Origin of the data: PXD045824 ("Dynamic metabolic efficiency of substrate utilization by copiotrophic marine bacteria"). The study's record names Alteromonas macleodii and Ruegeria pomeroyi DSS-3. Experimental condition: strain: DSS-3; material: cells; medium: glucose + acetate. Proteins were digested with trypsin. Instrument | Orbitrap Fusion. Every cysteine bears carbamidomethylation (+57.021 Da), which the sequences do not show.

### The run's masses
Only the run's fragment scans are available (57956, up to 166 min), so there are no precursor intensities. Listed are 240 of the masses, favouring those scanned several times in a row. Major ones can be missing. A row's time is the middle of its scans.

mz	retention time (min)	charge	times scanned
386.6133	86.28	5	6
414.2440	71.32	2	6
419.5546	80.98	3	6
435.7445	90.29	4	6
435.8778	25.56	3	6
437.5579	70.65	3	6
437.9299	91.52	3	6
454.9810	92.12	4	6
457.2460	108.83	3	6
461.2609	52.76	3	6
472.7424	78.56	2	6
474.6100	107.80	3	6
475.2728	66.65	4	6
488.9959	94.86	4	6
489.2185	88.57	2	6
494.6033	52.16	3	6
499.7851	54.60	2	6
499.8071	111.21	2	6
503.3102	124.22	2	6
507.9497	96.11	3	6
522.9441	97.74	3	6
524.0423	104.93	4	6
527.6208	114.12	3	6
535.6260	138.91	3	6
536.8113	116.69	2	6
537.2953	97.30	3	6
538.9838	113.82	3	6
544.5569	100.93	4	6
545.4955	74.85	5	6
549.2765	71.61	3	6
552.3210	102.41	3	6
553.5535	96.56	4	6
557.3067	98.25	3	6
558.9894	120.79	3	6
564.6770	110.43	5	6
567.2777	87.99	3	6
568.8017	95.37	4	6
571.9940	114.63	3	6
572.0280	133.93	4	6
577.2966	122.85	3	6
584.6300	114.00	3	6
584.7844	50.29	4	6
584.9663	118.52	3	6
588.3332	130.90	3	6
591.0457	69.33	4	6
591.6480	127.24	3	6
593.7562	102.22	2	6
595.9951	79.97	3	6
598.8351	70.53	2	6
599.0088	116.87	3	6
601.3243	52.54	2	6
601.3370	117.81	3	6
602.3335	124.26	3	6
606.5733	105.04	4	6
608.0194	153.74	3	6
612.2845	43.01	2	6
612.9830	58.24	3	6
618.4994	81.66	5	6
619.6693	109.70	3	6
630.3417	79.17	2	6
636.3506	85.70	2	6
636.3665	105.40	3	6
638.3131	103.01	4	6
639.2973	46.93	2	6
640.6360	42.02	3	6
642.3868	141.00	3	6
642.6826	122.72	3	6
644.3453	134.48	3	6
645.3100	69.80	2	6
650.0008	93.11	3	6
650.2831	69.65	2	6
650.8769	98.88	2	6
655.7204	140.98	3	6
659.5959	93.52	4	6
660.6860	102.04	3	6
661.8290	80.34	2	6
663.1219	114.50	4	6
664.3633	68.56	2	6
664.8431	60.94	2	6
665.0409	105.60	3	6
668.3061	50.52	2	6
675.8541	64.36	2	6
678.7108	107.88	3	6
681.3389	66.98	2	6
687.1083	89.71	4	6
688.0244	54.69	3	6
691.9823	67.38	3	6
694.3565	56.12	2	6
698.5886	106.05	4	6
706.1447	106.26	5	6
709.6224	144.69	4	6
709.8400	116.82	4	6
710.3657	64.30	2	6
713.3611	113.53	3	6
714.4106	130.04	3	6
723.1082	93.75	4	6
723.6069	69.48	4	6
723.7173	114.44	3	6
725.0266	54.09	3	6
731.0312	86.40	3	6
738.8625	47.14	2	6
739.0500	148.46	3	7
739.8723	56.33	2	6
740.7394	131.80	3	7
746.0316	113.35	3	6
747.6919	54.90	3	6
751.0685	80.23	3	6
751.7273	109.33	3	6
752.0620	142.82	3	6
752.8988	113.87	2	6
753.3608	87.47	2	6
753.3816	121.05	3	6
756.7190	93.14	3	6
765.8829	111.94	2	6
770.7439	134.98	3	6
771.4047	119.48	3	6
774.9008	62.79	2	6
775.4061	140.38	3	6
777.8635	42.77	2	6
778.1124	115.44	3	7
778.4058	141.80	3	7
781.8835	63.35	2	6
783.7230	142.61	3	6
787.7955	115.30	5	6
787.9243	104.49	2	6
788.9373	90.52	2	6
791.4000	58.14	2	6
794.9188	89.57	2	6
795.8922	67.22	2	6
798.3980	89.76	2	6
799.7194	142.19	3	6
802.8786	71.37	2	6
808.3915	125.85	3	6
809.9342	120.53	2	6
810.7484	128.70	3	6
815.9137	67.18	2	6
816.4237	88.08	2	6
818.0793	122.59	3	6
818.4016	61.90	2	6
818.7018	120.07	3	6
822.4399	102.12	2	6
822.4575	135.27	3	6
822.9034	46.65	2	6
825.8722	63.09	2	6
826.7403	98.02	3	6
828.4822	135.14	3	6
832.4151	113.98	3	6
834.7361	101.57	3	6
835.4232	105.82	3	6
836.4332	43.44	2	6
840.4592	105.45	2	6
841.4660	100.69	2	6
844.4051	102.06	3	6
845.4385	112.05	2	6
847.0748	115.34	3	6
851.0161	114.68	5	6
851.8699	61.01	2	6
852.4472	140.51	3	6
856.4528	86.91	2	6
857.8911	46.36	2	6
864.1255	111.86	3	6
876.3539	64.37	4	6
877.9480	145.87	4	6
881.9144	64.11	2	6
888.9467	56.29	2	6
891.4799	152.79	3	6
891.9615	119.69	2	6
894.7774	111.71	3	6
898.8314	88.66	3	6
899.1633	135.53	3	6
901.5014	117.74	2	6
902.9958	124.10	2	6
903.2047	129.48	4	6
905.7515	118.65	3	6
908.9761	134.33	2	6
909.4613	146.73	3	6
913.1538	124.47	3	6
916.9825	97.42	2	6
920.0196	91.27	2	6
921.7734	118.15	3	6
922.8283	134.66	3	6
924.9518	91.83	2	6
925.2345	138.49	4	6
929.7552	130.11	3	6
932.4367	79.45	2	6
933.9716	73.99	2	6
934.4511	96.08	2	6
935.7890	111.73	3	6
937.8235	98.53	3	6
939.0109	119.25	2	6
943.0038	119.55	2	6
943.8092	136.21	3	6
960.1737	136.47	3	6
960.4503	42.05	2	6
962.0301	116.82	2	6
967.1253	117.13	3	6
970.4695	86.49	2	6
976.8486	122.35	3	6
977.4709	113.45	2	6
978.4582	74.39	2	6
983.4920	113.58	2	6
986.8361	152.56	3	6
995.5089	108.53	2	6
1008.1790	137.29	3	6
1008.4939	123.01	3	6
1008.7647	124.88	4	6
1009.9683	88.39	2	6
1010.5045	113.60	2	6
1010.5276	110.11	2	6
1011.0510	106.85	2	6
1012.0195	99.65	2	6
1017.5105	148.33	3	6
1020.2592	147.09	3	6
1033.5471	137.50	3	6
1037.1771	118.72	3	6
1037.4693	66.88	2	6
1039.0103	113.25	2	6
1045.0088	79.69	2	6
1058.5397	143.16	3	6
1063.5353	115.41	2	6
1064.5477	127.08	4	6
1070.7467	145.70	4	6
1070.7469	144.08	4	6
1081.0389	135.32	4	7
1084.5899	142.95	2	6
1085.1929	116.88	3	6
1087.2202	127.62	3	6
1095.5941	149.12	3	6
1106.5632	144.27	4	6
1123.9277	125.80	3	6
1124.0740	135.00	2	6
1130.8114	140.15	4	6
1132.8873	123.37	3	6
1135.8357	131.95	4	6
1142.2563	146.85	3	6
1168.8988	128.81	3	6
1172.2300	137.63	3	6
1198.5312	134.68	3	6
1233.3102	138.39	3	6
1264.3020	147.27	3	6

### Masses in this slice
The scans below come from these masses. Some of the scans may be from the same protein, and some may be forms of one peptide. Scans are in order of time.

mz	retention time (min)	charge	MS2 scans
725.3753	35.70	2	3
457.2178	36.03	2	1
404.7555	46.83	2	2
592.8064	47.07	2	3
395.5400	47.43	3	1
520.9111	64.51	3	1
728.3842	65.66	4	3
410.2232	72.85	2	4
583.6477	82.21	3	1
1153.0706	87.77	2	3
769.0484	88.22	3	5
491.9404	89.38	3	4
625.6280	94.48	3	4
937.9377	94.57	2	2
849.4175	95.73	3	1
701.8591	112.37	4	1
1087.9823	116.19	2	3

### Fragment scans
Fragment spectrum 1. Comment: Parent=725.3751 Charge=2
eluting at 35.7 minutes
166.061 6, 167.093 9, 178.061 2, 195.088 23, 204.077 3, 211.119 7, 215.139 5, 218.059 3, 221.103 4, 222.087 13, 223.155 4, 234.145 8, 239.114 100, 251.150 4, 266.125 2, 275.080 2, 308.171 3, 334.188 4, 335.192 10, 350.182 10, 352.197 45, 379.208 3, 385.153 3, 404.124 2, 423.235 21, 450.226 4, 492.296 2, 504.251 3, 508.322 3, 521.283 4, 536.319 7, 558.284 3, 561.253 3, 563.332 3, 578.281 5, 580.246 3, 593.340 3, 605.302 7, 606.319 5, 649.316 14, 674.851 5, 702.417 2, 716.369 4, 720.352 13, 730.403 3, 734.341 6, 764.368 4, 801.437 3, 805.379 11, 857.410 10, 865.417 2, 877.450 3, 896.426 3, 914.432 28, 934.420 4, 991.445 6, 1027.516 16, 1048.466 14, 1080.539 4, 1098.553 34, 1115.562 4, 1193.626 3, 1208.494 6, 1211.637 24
Explained peaks: 234.145 -> y2 +SK, 335.192 -> y3 +T, 578.281 -> y5 +QD, 649.316 -> y6 +A, 720.352 -> y7 +A, 857.410 -> y8 +H, 914.432 -> y9 +G, 1027.516 -> y10 +L, 1098.553 -> y11 +A, 1211.637 -> y12 +I, 606.319 -> y12 2+, 674.851 -> y13 2+ +H, 239.114 -> b2 +TH, 352.197 -> b3 +I, 423.235 -> b4 +A, 536.319 -> b5 +L, 593.340 -> b6 +G, 730.403 -> b7 +H, 801.437 -> b8 +A, 1115.562 -> b11 +AQD, 558.284 -> b11 2+, 561.253 -> y5-NH3, 896.426 -> y9-H2O, 1080.539 -> y11-H2O, 1193.626 -> y12-H2O, 221.103 -> b2-H2O, 334.188 -> b3-H2O, 211.119 -> a2, 508.322 -> a5, 716.369 -> parent-H2O 2+, 167.093 -> int GH-CO, 195.088 -> int GH, 223.155 -> int HI-CO, 251.150 -> int HI, 266.125 -> int GHA, 308.171 -> int LGH, 379.208 -> int ALGH
Hits:
1. THIALGHAAQDTSK, 99%
Protein: Transketolase (tkt, Q5LSA3)

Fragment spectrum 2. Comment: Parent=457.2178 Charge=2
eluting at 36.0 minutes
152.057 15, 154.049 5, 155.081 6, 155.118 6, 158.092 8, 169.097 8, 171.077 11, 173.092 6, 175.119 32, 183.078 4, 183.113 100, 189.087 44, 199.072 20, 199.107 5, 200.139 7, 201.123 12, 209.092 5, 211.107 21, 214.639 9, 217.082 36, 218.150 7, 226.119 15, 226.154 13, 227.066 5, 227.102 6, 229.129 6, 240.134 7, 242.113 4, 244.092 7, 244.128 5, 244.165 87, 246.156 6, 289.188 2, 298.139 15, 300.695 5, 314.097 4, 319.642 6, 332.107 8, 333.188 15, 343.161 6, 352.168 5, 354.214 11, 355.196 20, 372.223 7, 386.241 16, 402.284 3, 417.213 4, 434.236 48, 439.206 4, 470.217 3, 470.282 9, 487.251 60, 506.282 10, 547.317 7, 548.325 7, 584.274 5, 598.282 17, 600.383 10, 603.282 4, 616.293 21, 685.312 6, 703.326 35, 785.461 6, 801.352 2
Explained peaks: 244.165 -> y2 +PK, 372.223 -> y3 +Q, 487.251 -> y4 +D, 244.128 -> y4 2+, 616.293 -> y5 +E, 703.326 -> y6 +S, 352.168 -> y6 2+, 211.107 -> b2 +(-17.03)-QV, 298.139 -> b3 +S, 226.154 -> y2-H2O, 354.214 -> y3-H2O, 355.196 -> y3-NH3, 598.282 -> y5-H2O, 685.312 -> y6-H2O, 343.161 -> y6-H2O 2+, 183.113 -> a2, 189.087 -> int SE-CO, 199.072 -> int SE-H2O, 217.082 -> int SE, 226.119 -> int QP, 244.092 -> int DQ, 314.097 -> int SED-H2O, 332.107 -> int SED
Hits:
1. (-17.03)-QVSEDQPK, 99%
Protein: Transketolase (tkt, Q5LSA3)

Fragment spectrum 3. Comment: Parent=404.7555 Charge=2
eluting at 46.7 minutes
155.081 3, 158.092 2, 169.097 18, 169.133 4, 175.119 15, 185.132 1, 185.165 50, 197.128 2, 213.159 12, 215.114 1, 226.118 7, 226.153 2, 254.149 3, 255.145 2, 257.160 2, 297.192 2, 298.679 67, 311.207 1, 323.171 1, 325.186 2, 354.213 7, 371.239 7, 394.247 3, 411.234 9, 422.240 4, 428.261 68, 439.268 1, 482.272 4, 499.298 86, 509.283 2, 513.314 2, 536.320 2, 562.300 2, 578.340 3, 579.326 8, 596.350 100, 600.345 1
Explained peaks: 175.119 -> y1 +R, 371.239 -> y3 +PV, 428.261 -> y4 +G, 499.298 -> y5 +A, 596.350 -> y6 +P, 298.679 -> y6 2+, 213.159 -> b2 +VL, 158.092 -> y1-NH3, 257.160 -> y2-NH3, 354.213 -> y3-NH3, 411.234 -> y4-NH3, 482.272 -> y5-NH3, 579.326 -> y6-NH3, 185.165 -> a2, 155.081 -> int GP, 169.097 -> int PA, 169.133 -> int PV-CO, 197.128 -> int PV, 226.118 -> int PAG, 254.149 -> int GPV, 323.171 -> int PAGP, 325.186 -> int AGPV, 422.240 -> int PAGPV
Hits:
1. VLPAGPVR, 99%
Protein: Transketolase (tkt, Q5LSA3)

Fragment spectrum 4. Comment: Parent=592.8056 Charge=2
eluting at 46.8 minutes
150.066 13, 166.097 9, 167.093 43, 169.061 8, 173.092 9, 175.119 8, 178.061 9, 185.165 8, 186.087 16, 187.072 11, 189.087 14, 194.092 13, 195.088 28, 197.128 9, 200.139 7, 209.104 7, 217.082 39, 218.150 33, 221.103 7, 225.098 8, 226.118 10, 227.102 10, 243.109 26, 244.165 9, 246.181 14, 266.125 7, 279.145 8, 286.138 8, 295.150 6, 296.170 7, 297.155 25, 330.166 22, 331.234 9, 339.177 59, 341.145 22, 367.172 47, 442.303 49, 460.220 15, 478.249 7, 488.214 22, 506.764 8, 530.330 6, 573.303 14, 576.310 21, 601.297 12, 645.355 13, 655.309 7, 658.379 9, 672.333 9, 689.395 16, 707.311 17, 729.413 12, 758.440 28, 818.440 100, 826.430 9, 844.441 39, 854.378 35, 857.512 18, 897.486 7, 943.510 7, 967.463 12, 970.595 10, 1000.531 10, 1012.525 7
Explained peaks: 218.150 -> y2 +AK, 331.234 -> y3 +L, 818.440 -> y7, 478.249 -> y8 2+ +H, 1012.525 -> y9 +G, 506.764 -> y9 2+, 173.092 -> b2 +TA, 367.172 -> b4 +GH, 707.311 -> b7 +PEN, 854.378 -> b8 +F, 967.463 -> b9 +L, 200.139 -> y2-H2O, 339.177 -> a4, 266.125 -> int AGH, 341.145 -> int PEN, 488.214 -> int PENF, 601.297 -> int PENFL, 672.333 -> int PENFLA
Hits:
1. TAGHPENFLAK, 99%
Protein: Transketolase (tkt, Q5LSA3)
Likely co-fragmented peptide: ANGVDATDPVVK [z=2] - 186.087 -> b2, 243.109 -> b3, 246.181 -> y2, 442.303 -> y4, 658.379 -> y6, 729.413 -> y7, 844.441 -> y8, 943.510 -> y9, 1000.531 -> y10

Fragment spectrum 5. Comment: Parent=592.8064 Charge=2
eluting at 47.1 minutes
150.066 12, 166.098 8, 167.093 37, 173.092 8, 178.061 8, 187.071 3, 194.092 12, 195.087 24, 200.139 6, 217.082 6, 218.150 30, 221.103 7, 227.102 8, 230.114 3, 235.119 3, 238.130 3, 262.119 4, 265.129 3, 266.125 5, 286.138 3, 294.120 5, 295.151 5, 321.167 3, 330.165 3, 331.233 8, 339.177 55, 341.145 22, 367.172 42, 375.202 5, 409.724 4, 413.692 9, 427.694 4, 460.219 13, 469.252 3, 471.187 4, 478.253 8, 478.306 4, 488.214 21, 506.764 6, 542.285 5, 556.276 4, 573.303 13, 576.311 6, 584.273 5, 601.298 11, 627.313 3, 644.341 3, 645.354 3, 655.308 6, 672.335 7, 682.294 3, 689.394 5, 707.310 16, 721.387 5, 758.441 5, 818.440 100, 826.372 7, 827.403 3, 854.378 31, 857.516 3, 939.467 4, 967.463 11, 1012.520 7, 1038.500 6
The same precursor as scan 4 and at about the same time. Shared peaks include that scan's b8, b9, y2, y3, y7, y8 2+, y9 and y9 2+.
Explained peaks: 218.150 -> y2 +AK, 331.233 -> y3 +L, 478.306 -> y4 +F, 721.387 -> y6 +EN, 818.440 -> y7 +P, 409.724 -> y7 2+, 478.253 -> y8 2+ +H, 1012.520 -> y9 +G, 506.764 -> y9 2+, 542.285 -> y10 2+ +A, 173.092 -> b2 +TA, 230.114 -> b3 +G, 367.172 -> b4 +H, 707.310 -> b7 +PEN, 854.378 -> b8 +F, 427.694 -> b8 2+, 967.463 -> b9 +L, 1038.500 -> b10 +A, 200.139 -> y2-H2O, 469.252 -> y8-H2O 2+, 339.177 -> a4, 939.467 -> a9, 167.093 -> int GH-CO, 195.087 -> int GH, 227.102 -> int PE, 235.119 -> int HP, 262.119 -> int NF, 266.125 -> int AGH, 341.145 -> int PEN, 375.202 -> int NFL, 488.214 -> int PENF, 601.298 -> int PENFL, 672.335 -> int PENFLA
Hits:
1. TAGHPENFLAK, 99%
Protein: Transketolase (tkt, Q5LSA3)

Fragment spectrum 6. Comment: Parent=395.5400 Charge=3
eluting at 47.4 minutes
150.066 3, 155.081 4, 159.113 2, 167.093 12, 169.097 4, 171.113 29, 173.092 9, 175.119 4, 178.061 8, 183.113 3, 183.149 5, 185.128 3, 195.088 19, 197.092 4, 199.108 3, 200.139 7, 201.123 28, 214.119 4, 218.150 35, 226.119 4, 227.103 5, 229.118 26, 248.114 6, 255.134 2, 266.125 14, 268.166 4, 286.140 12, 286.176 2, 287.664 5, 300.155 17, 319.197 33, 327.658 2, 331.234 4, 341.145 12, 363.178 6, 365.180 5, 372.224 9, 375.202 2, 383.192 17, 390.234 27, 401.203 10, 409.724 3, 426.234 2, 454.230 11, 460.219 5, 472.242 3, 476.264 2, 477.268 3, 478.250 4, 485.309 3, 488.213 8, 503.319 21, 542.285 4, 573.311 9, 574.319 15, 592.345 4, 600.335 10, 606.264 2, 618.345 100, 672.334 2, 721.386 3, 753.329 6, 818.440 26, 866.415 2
The same neutral mass as scan 5, at another charge and at about the same time. Shared peaks include that scan's b2, y2, y3, y6, y7, y7 2+, y8 2+ and y10 2+.
Explained peaks: 218.150 -> y2 +AK, 331.234 -> y3 +L, 592.345 -> y5 +NF, 721.386 -> y6 +E, 818.440 -> y7 +P, 409.724 -> y7 2+, 478.250 -> y8 2+ +H, 542.285 -> y10 2+ +AG, 173.092 -> b2 +TA, 200.139 -> y2-H2O, 201.123 -> y2-NH3, 155.081 -> b2-H2O, 266.125 -> int AGH, 341.145 -> int PEN, 363.178 -> int AGHP, 375.202 -> int NFL, 488.213 -> int PENF, 672.334 -> int PENFLA
Hits:
1. TAGHPENFLAK, 99%
Protein: Transketolase (tkt, Q5LSA3)
Likely co-fragmented peptide: GIDLATAK [z=2] - 171.113 -> b2, 286.140 -> b3, 319.197 -> y3, 390.234 -> y4, 503.319 -> y5, 618.345 -> y6

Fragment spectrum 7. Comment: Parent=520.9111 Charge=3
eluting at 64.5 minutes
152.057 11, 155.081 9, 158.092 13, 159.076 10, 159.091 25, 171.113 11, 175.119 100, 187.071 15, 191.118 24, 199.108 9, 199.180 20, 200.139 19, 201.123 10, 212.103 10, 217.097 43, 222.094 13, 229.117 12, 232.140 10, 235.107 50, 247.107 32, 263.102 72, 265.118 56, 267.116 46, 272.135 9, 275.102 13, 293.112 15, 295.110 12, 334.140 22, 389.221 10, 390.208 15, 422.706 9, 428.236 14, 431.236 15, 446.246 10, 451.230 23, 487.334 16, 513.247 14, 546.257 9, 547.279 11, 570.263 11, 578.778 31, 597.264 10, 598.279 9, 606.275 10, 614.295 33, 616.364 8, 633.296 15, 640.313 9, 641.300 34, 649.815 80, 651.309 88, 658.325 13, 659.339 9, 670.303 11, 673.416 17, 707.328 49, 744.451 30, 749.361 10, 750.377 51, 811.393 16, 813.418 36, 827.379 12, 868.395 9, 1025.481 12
Explained peaks: 175.119 -> y1 +R, 446.246 -> y3 +RD, 658.325 -> y5 +PD, 422.706 -> y6 2+ +W, 578.778 -> y9 2+ +NPT, 614.295 -> y10 2+ +A, 649.815 -> y11 2+ +A, 707.328 -> y12 2+ +D, 263.102 -> b2 +FD, 334.140 -> b3 +A, 158.092 -> y1-NH3, 272.135 -> y2-H2O, 428.236 -> y3-H2O, 640.313 -> y5-H2O, 641.300 -> y5-NH3, 827.379 -> y6-NH3, 1025.481 -> y8-NH3, 513.247 -> y8-NH3 2+, 570.263 -> y9-NH3 2+, 235.107 -> a2, 159.076 -> int DA-CO, 171.113 -> int PT-CO, 187.071 -> int DA, 199.108 -> int PT, 212.103 -> int NP, 597.264 -> int PTWPD, 159.091 -> imm W
Hits:
1. FDAANPTWPDRDR, 99%
Protein: Transketolase (tkt, Q5LSA3)

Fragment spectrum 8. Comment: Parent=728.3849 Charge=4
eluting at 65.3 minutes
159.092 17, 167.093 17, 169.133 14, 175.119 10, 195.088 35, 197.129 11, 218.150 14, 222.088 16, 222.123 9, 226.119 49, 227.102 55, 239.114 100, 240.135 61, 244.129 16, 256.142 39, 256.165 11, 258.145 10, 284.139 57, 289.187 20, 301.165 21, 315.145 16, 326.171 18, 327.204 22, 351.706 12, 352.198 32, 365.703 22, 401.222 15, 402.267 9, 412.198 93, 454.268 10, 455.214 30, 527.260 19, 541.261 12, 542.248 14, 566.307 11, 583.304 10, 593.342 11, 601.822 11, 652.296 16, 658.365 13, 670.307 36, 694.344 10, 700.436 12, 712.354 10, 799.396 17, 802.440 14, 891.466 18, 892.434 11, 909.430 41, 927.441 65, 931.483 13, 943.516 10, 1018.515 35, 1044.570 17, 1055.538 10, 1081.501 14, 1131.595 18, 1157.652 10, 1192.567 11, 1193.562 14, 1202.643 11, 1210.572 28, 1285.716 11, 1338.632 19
Compared with scan 1, this peptide measures about 1460.77 Da heavier. Recurring here: that scan's b2, b3 and b6.
Explained peaks: 218.150 -> y2 +AK, 289.187 -> y3 +A, 402.267 -> y4 +L, 700.436 -> y7 +GQL, 943.516 -> y9 +DQ, 1044.570 -> y10 +T, 1157.652 -> y11 +L, 1285.716 -> y13 +GA, 1055.538 -> y21 2+, 891.466 -> y27 3+, 239.114 -> b2 +TH, 352.198 -> b3 +I, 593.342 -> b6 +ALG, 365.703 -> b7 2+ +H, 401.222 -> b8 2+ +A, 799.396 -> b24 3+, 256.165 -> int LAA
Hits:
1. THIALGHAAQDTSKGHGALTDQGQLLAAK, 99%
Protein: Transketolase (tkt, Q5LSA3)
Likely co-fragmented peptide: EKPVEESQPWQP [z=2] - 244.129 -> y2, 258.145 -> b2, 454.268 -> b4, 527.260 -> y4, 583.304 -> b5, 712.354 -> b6, 927.441 -> b8, 1210.572 -> b10, 1338.632 -> b11

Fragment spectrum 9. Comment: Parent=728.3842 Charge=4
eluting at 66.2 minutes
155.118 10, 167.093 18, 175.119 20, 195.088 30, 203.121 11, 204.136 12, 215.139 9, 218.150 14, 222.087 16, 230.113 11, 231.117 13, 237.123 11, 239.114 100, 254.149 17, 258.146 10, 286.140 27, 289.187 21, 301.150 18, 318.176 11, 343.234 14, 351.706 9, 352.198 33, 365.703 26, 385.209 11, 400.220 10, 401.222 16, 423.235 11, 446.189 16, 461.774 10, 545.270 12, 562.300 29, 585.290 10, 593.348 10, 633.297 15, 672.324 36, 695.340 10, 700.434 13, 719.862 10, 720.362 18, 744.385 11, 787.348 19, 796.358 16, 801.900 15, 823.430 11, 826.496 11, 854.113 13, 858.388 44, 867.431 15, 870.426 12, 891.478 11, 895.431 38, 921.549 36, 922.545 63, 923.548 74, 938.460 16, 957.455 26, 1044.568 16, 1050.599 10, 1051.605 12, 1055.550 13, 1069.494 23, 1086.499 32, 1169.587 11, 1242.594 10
The same precursor as scan 8. The peaks in common include that scan's b7 2+, b8 2+, y2, y3, y7, y10, y21 2+ and y27 3+.
Explained peaks: 218.150 -> y2 +AK, 289.187 -> y3 +A, 700.434 -> y7, 1044.568 -> y10 +TDQ, 1055.550 -> y21 2+, 891.478 -> y27 3+, 239.114 -> b2 +TH, 352.198 -> b3 +I, 423.235 -> b4 +A, 365.703 -> b7 2+ +LGH, 401.222 -> b8 2+ +A
Hits:
1. THIALGHAAQDTSKGHGALTDQGQLLAAK, 90%
Protein: Transketolase (tkt, Q5LSA3)
Likely co-fragmented peptide: LTGVEVADGMTHAR [z=2] - 175.119 -> y1, 215.139 -> b2, 672.324 -> y6, 787.348 -> y7, 858.388 -> y8, 957.455 -> y9, 1086.499 -> y10, 1242.594 -> y12

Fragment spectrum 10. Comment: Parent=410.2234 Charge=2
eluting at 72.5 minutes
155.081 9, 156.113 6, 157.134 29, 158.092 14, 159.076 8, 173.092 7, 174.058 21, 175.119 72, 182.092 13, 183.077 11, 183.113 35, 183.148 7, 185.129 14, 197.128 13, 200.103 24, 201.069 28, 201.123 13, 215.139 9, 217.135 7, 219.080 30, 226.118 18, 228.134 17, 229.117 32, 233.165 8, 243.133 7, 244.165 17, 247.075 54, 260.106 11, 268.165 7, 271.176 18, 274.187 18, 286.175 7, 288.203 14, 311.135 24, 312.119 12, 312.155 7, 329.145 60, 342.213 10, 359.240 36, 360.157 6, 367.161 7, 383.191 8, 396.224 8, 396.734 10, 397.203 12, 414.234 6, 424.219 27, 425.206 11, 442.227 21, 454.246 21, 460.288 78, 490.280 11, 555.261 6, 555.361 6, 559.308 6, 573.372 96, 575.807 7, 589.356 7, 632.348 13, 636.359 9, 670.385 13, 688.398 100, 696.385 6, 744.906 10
Explained peaks: 175.119 -> y1 +R, 288.203 -> y2 +L, 359.240 -> y3 +A, 460.288 -> y4 +T, 573.372 -> y5 +L, 688.398 -> y6 +D, 247.075 -> b2 +MD, 360.157 -> b3 +L, 158.092 -> y1-NH3, 271.176 -> y2-NH3, 342.213 -> y3-NH3, 555.361 -> y5-H2O, 670.385 -> y6-H2O, 219.080 -> a2, 155.081 -> int TA-H2O, 157.134 -> int AL-CO, 173.092 -> int TA, 185.129 -> int AL, 197.128 -> int LT-H2O, 201.123 -> int DL-CO, 215.139 -> int LT, 229.117 -> int DL, 268.165 -> int LTA-H2O, 286.175 -> int LTA
Hits:
1. MDLTALR, 99%
Protein: Transketolase (tkt, Q5LSA3)

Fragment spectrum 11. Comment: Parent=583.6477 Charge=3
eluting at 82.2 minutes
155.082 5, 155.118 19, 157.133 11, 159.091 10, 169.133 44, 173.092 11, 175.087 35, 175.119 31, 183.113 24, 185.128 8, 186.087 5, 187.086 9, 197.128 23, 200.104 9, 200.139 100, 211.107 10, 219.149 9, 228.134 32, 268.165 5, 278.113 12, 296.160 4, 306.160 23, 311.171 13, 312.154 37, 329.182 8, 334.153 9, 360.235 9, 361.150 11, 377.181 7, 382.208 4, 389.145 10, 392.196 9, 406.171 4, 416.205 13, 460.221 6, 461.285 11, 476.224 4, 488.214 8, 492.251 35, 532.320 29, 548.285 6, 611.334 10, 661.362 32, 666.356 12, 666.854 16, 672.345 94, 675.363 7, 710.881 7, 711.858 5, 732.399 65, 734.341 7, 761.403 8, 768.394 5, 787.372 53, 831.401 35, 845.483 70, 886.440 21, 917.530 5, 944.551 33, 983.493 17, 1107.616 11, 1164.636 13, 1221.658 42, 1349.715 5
Explained peaks: 175.119 -> y1 +R, 360.235 -> y3 +GK, 461.285 -> y4 +T, 532.320 -> y5 +A, 661.362 -> y6 +E, 732.399 -> y7 +A, 845.483 -> y8 +L, 944.551 -> y9 +V, 1107.616 -> y10 +Y, 1164.636 -> y11 +G, 1221.658 -> y12 +G, 611.334 -> y12 2+, 1349.715 -> y13 +Q, 675.363 -> y13 2+, 710.881 -> y14 2+ +A, 761.403 -> y15 2+ +T, 228.134 -> b2 +NL, 329.182 -> b3 +T, 666.356 -> y13-H2O 2+, 666.854 -> y13-NH3 2+, 211.107 -> b2-NH3, 311.171 -> b3-H2O, 312.154 -> b3-NH3, 382.208 -> b4-H2O, 787.372 -> b8-H2O, 886.440 -> b9-H2O, 200.139 -> a2, 155.082 -> int TA-H2O, 157.133 -> int LA-CO, 173.092 -> int TA, 185.128 -> int LA, 186.087 -> int QG, 200.104 -> int AQ, 278.113 -> int GGY, 377.181 -> int GGYV, 406.171 -> int QGGY
Hits:
1. NLTAQGGYVLAEATGKR, 99%
Protein: Transketolase (tkt, Q5LSA3)

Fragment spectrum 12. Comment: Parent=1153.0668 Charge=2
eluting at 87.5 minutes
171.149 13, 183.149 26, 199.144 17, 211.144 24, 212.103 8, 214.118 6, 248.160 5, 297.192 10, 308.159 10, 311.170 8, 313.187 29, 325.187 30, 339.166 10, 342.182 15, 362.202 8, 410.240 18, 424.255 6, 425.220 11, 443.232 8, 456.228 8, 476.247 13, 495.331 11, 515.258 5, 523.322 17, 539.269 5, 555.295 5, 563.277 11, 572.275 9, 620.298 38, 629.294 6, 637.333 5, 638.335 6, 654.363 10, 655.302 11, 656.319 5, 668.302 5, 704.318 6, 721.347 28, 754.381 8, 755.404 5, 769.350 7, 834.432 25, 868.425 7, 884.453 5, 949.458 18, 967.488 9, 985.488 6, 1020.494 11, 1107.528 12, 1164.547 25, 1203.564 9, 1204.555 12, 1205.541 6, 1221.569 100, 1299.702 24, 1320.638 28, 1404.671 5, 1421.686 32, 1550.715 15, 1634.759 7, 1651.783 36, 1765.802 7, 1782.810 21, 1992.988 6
Explained peaks: 248.160 -> y2 +TK, 362.202 -> y3 +N, 476.247 -> y4 +N, 563.277 -> y5 +S, 620.298 -> y6 +G, 721.347 -> y7 +T, 834.432 -> y8 +L, 949.458 -> y9 +D, 1020.494 -> y10 +A, 1107.528 -> y11 +S, 1164.547 -> y12 +G, 1221.569 -> y13 +G, 1320.638 -> y14 +V, 1421.686 -> y15 +T, 1550.715 -> y16 +E, 1651.783 -> y17 +T, 1782.810 -> y18 +M, 199.144 -> b2 +VV, 313.187 -> b3 +N, 410.240 -> b4 +P, 523.322 -> b5 +I, 654.363 -> b6 +M, 755.404 -> b7 +T, 884.453 -> b8 +E, 704.318 -> y7-NH3, 1203.564 -> y13-H2O, 1404.671 -> y15-NH3, 1634.759 -> y17-NH3, 1765.802 -> y18-NH3, 637.333 -> b6-NH3, 967.488 -> b9-H2O, 171.149 -> a2, 495.331 -> a5, 183.149 -> int PI-CO, 211.144 -> int PI, 212.103 -> int NP, 214.118 -> int VN, 311.170 -> int VNP, 325.187 -> int NPI, 342.182 -> int PIM, 424.255 -> int VNPI, 443.232 -> int PIMT, 456.228 -> int NPIM, 572.275 -> int PIMTE
Hits:
1. VVNPIMTETVGGSADLTGSNNTK, 99%
Protein: Transketolase (tkt, Q5LSA3)

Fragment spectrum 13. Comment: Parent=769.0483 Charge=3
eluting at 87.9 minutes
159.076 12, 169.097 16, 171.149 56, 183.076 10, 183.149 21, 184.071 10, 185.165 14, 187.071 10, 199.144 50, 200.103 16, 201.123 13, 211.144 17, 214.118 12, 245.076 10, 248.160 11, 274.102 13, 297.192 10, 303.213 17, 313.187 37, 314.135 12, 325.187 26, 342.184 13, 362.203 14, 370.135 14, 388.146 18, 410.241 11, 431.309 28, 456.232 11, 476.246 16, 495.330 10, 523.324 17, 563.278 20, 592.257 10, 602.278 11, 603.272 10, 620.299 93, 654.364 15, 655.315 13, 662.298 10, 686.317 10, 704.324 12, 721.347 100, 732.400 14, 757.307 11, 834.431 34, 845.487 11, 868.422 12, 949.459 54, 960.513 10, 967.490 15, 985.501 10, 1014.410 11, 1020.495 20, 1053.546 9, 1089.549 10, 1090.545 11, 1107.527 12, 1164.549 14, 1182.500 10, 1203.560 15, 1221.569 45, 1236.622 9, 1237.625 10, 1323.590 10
Same neutral mass as scan 12, at another charge and at about the same time. Recurring here: scan 12's y6, y7, y8, y9, y10, y11, y12 and y13.
Explained peaks: 248.160 -> y2 +TK, 362.203 -> y3 +N, 476.246 -> y4 +N, 563.278 -> y5 +S, 620.299 -> y6 +G, 721.347 -> y7 +T, 834.431 -> y8 +L, 949.459 -> y9 +D, 1020.495 -> y10 +A, 1107.527 -> y11 +S, 1164.549 -> y12 +G, 1221.569 -> y13 +G, 199.144 -> b2 +VV, 313.187 -> b3 +N, 410.241 -> b4 +P, 523.324 -> b5 +I, 654.364 -> b6 +M, 985.501 -> b9 +TET, 603.272 -> y6-NH3, 704.324 -> y7-NH3, 1203.560 -> y13-H2O, 967.490 -> b9-H2O, 171.149 -> a2, 495.330 -> a5, 159.076 -> int SA, 183.149 -> int PI-CO, 187.071 -> int AD, 201.123 -> int TV, 211.144 -> int PI, 214.118 -> int VN, 274.102 -> int SAD, 325.187 -> int NPI, 342.184 -> int PIM
Hits:
1. VVNPIMTETVGGSADLTGSNNTK, 99%
Protein: Transketolase (tkt, Q5LSA3)
Likely co-fragmented peptide: AQSEGGDDEPAAADARPSDDDIVDAEFEDLGEDKRK [z=5] - 200.103 -> b2, 303.213 -> y2, 431.309 -> y3, 732.400 -> y6, 845.487 -> y7, 960.513 -> y8, 1089.549 -> y9, 1236.622 -> y10

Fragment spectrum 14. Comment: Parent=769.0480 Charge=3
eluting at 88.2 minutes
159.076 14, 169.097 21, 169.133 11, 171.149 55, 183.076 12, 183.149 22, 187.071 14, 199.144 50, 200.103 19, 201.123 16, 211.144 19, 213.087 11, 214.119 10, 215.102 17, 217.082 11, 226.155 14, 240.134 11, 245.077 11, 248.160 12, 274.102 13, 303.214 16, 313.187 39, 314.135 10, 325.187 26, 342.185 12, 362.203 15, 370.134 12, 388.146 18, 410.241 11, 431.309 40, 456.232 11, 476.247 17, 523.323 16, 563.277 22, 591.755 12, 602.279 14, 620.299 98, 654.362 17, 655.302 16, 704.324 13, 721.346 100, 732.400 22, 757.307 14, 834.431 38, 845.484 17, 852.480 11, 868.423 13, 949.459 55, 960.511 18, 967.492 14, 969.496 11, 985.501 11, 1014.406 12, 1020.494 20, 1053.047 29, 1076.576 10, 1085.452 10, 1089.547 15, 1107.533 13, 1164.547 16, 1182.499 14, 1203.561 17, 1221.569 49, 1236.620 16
Same precursor as scan 13 and at about the same time. Recurring here: scan 13's y6, y7, y8, y9, y10, y11, y12 and y13.
Explained peaks: 248.160 -> y2 +TK, 362.203 -> y3 +N, 476.247 -> y4 +N, 563.277 -> y5 +S, 620.299 -> y6 +G, 721.346 -> y7 +T, 834.431 -> y8 +L, 949.459 -> y9 +D, 1020.494 -> y10 +A, 1107.533 -> y11 +S, 1164.547 -> y12 +G, 1221.569 -> y13 +G, 199.144 -> b2 +VV, 313.187 -> b3 +N, 410.241 -> b4 +P, 523.323 -> b5 +I, 654.362 -> b6 +M, 985.501 -> b9 +TET, 704.324 -> y7-NH3, 1203.561 -> y13-H2O, 967.492 -> b9-H2O, 171.149 -> a2, 159.076 -> int SA, 183.149 -> int PI-CO, 187.071 -> int AD, 201.123 -> int TV, 211.144 -> int PI, 214.119 -> int VN, 274.102 -> int SAD, 325.187 -> int NPI, 342.185 -> int PIM
Hits:
1. VVNPIMTETVGGSADLTGSNNTK, 99%
Protein: Transketolase (tkt, Q5LSA3)
Likely co-fragmented peptide: AQSEGGDDEPAAADARPSDDDIVDAEFEDLGEDKRK [z=5] - 200.103 -> b2, 303.214 -> y2, 431.309 -> y3, 732.400 -> y6, 845.484 -> y7, 960.511 -> y8, 1089.547 -> y9, 1236.620 -> y10

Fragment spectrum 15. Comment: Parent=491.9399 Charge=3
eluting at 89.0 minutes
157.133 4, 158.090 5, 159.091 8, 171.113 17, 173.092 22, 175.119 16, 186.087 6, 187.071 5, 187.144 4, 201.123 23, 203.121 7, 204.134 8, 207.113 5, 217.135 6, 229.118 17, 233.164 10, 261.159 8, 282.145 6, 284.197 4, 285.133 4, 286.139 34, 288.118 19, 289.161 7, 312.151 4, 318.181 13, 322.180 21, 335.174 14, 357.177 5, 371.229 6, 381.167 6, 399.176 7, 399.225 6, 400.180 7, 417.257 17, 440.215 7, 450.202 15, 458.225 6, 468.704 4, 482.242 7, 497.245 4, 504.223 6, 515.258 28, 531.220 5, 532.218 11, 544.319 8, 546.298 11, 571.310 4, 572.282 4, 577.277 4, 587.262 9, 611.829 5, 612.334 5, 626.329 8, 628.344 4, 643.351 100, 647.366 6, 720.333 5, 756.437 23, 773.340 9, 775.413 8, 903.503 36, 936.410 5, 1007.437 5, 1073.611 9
Explained peaks: 417.257 -> y3 +NRK, 546.298 -> y4 +E, 643.351 -> y5 +P, 322.180 -> y5 2+, 756.437 -> y6 +L, 903.503 -> y7 +F, 1073.611 -> y9 +GI, 173.092 -> b2 +TA, 288.118 -> b3 +D, 458.225 -> b5 +LG, 571.310 -> b6 +I, 626.329 -> y5-NH3, 440.215 -> b5-H2O, 284.197 -> int LGI, 286.139 -> int DLG, 318.181 -> int GIF, 357.177 -> int ADLG, 399.225 -> int DLGI, 497.245 -> int PENR
Hits:
1. TADLGIFLPENRK, 99%
Protein: Transketolase (tkt, Q5LSA3)

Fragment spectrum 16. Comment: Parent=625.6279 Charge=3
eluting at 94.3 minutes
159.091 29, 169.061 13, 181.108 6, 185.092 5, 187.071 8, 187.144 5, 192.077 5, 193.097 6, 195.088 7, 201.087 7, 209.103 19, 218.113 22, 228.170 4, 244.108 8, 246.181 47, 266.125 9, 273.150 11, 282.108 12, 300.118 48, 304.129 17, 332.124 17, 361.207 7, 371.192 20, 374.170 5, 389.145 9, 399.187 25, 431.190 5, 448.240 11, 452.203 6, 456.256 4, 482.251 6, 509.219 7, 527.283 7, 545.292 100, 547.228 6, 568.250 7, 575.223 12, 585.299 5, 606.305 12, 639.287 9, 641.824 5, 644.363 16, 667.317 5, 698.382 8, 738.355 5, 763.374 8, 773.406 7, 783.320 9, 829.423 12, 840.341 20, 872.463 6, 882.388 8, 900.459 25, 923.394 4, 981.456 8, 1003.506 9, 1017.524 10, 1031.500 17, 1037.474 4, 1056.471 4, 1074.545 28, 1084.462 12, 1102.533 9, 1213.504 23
Explained peaks: 246.181 -> y2 +VK, 361.207 -> y3 +D, 181.108 -> y3 2+, 448.240 -> y4 +S, 545.292 -> y5 +P, 273.150 -> y5 2+, 644.363 -> y6 +V, 773.406 -> y7 +E, 1017.524 -> y9 +PF, 1074.545 -> y10 +G, 606.305 -> y11 2+ +H, 641.824 -> y12 2+ +A, 763.374 -> y14 2+ +GW, 187.071 -> b2 +EG, 228.170 -> y2-H2O, 527.283 -> y5-H2O, 169.061 -> b2-H2O, 332.124 -> b3-H2O, 389.145 -> b4-H2O, 575.223 -> b5-H2O, 783.320 -> b7-H2O, 840.341 -> b8-H2O, 1084.462 -> b10-H2O, 1213.504 -> b11-H2O, 185.092 -> int PS, 195.088 -> int HG, 209.103 -> int AH, 244.108 -> int GW, 266.125 -> int AHG, 282.108 -> int PSD-H2O, 300.118 -> int PSD, 374.170 -> int PFE, 399.187 -> int VPSD, 431.190 -> int GPFE, 452.203 -> int GWAH, 159.091 -> imm W
Hits:
1. EGYGWAHGPFEVPSDVK, 99%
Protein: Transketolase (tkt, Q5LSA3)

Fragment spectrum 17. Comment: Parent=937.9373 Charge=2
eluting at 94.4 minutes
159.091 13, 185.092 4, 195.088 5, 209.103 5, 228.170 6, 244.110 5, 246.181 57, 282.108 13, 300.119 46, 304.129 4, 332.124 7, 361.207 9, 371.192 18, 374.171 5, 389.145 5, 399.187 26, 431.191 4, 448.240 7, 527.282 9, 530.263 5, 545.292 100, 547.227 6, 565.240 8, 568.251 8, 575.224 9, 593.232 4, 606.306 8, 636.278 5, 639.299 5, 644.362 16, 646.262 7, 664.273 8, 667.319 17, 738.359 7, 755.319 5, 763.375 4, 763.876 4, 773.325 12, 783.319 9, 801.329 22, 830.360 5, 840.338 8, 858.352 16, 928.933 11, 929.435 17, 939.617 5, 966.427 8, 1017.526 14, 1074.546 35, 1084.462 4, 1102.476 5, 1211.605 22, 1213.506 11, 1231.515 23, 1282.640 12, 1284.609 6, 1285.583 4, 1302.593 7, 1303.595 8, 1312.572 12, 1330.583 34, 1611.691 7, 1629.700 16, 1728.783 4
The same neutral mass as scan 16, in a different charge state and at about the same time. The peaks in common include that scan's y3, y4, y5, y6, y9, y10, y11 2+ and y14 2+.
Explained peaks: 246.181 -> y2 +VK, 361.207 -> y3 +D, 448.240 -> y4 +S, 545.292 -> y5 +P, 644.362 -> y6 +V, 1017.526 -> y9 +PFE, 1074.546 -> y10 +G, 1211.605 -> y11 +H, 606.306 -> y11 2+, 1282.640 -> y12 +A, 763.375 -> y14 2+ +GW, 593.232 -> b5, 664.273 -> b6 +A, 801.329 -> b7 +H, 858.352 -> b8 +G, 1102.476 -> b10 +PF, 1231.515 -> b11 +E, 1330.583 -> b12 +V, 1629.700 -> b15 +PSD, 228.170 -> y2-H2O, 527.282 -> y5-H2O, 332.124 -> b3-H2O, 389.145 -> b4-H2O, 575.224 -> b5-H2O, 646.262 -> b6-H2O, 783.319 -> b7-H2O, 840.338 -> b8-H2O, 1084.462 -> b10-H2O, 1213.506 -> b11-H2O, 1312.572 -> b12-H2O, 1611.691 -> b15-H2O, 565.240 -> a5, 636.278 -> a6, 830.360 -> a8, 1302.593 -> a12, 928.933 -> parent-H2O 2+, 185.092 -> int PS, 195.088 -> int HG, 209.103 -> int AH, 244.110 -> int GW, 282.108 -> int PSD-H2O, 300.119 -> int PSD, 374.171 -> int PFE, 399.187 -> int VPSD, 431.191 -> int GPFE, 159.091 -> imm W, 763.876 -> y14 2+ M+1, 929.435 -> parent-H2O 2+ M+1, 1303.595 -> a12 M+1
Hits:
1. EGYGWAHGPFEVPSDVK, 99%
Protein: Transketolase (tkt, Q5LSA3)

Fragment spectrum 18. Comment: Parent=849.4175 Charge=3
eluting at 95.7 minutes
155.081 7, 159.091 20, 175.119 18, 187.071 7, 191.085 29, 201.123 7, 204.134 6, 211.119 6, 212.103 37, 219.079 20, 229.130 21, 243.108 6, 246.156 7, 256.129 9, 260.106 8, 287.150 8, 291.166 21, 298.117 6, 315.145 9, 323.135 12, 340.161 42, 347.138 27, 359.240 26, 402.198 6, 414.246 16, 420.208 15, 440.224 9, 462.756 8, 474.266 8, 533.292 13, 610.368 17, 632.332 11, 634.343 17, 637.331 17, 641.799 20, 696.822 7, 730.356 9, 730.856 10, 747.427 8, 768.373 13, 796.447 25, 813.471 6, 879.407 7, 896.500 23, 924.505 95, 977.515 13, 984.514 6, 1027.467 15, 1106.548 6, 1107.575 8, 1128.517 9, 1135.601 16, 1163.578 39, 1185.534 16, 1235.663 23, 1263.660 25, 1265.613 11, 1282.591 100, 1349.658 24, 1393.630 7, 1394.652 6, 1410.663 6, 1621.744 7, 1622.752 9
Explained peaks: none
Hits: not identified
Part of the spectrum fits: GVTRPVWQPNQPGTMQMYDLAR [z=3] - 175.119 -> y1, 246.156 -> y2, 359.240 -> y3, 414.246 -> b4, 474.266 -> y4, 610.368 -> b6, 637.331 -> y5, 768.373 -> y6, 796.447 -> b7, 924.505 -> b8, 1027.467 -> y8, 1128.517 -> y9, 1135.601 -> b10, 1185.534 -> y10, 1263.660 -> b11, 1282.591 -> y11, 1621.744 -> y14

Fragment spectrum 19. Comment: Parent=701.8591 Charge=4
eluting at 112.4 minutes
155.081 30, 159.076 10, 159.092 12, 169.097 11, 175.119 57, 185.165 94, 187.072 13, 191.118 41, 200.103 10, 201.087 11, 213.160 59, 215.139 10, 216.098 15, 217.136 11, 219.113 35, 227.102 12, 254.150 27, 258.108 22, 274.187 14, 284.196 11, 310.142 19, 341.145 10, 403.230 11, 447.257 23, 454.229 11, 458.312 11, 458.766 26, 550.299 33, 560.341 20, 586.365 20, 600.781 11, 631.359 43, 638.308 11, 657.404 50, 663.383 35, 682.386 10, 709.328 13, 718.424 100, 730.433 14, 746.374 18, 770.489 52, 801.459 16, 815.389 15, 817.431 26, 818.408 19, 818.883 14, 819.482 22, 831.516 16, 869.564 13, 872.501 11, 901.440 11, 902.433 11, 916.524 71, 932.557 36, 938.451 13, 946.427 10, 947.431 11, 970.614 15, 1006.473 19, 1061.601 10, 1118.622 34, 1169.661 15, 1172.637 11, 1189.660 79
Explained peaks: 447.257 -> y4, 560.341 -> y5 +L, 817.431 -> y8 +DAA, 1169.661 -> y12, 219.113 -> b2 +FA, 902.433 -> b17 2+, 191.118 -> a2, 159.092 -> imm W
Hits:
1. FAASGWHVIEIDGHDPAAIDAALTQAK, 60%
Protein: Transketolase (tkt, Q5LSA3), if the peptide is right

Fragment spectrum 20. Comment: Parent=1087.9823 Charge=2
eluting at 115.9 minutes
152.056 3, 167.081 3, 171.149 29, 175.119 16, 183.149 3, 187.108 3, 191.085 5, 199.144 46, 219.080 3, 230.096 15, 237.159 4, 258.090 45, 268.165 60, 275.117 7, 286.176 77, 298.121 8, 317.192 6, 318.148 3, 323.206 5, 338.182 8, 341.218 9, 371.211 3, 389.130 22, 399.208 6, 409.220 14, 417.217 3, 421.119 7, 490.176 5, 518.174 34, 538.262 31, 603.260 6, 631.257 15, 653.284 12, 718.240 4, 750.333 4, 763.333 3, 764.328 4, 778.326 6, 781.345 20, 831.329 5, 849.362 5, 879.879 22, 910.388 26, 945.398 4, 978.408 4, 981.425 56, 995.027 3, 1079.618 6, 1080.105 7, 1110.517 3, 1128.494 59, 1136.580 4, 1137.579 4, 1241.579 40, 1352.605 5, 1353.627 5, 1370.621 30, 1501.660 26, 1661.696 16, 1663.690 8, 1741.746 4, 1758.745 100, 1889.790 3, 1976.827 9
Explained peaks: 175.119 -> y1 +R, 338.182 -> y2 +Y, 409.220 -> y3 +A, 538.262 -> y4 +E, 653.284 -> y5 +D, 781.345 -> y6 +Q, 910.388 -> y7 +E, 981.425 -> y8 +A, 1128.494 -> y9 +F, 1241.579 -> y10 +L, 1370.621 -> y11 +E, 1501.660 -> y12 +M, 1661.696 -> y13 +C, 1758.745 -> y14 +P, 879.879 -> y14 2+, 1889.790 -> y15 +M, 945.398 -> y15 2+, 1976.827 -> y16 +S, 199.144 -> b2 +VV, 286.176 -> b3 +S, 417.217 -> b4 +M, 763.333 -> y6-H2O, 1352.605 -> y11-H2O, 268.165 -> b3-H2O, 399.208 -> b4-H2O, 171.149 -> a2, 187.108 -> int VS, 191.085 -> int SM-CO, 219.080 -> int SM, 230.096 -> int PC-CO, 258.090 -> int PC, 318.148 -> int VSM, 389.130 -> int MPC, 421.119 -> int CME, 518.174 -> int PCME, 631.257 -> int PCMEL, 778.326 -> int PCMELF
Hits:
1. VVSMPCMELFAEQDEAYR, 99%
Protein: Transketolase (tkt, Q5LSA3)

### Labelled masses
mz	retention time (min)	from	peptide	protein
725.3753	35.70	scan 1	THIALGHAAQDTSK	tkt
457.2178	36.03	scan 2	(-17.03)-QVSEDQPK	tkt
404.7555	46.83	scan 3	VLPAGPVR	tkt
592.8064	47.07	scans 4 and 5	TAGHPENFLAK	tkt
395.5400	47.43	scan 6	TAGHPENFLAK	tkt
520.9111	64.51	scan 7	FDAANPTWPDRDR	tkt
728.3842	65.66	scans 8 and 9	THIALGHAAQDTSKGHGALTDQGQLLAAK	tkt
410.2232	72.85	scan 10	MDLTALR	tkt
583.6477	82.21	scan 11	NLTAQGGYVLAEATGKR	tkt
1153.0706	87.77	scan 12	VVNPIMTETVGGSADLTGSNNTK	tkt
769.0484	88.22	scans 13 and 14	VVNPIMTETVGGSADLTGSNNTK	tkt
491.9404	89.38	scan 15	TADLGIFLPENRK	tkt
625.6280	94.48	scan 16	EGYGWAHGPFEVPSDVK	tkt
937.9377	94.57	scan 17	EGYGWAHGPFEVPSDVK	tkt
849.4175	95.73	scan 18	unknown	-
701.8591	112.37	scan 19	FAASGWHVIEIDGHDPAAIDAALTQAK (uncertain)	tkt, if the peptide is right
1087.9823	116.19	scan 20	VVSMPCMELFAEQDEAYR	tkt

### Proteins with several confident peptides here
- Scans 1, 2, 3, 4, 5, 6, 7, 8, 9, 10, 11, 12, 13, 14, 15, 16, 17 and 20: 12 peptides of Transketolase (tkt, Q5LSA3). These scans cover residues 1-7, 56-68, 107-117, 250-295, 349-356, 369-404, 537-553, 583-600 and 603-610 of its 673 residues. Scan 19 may belong here too.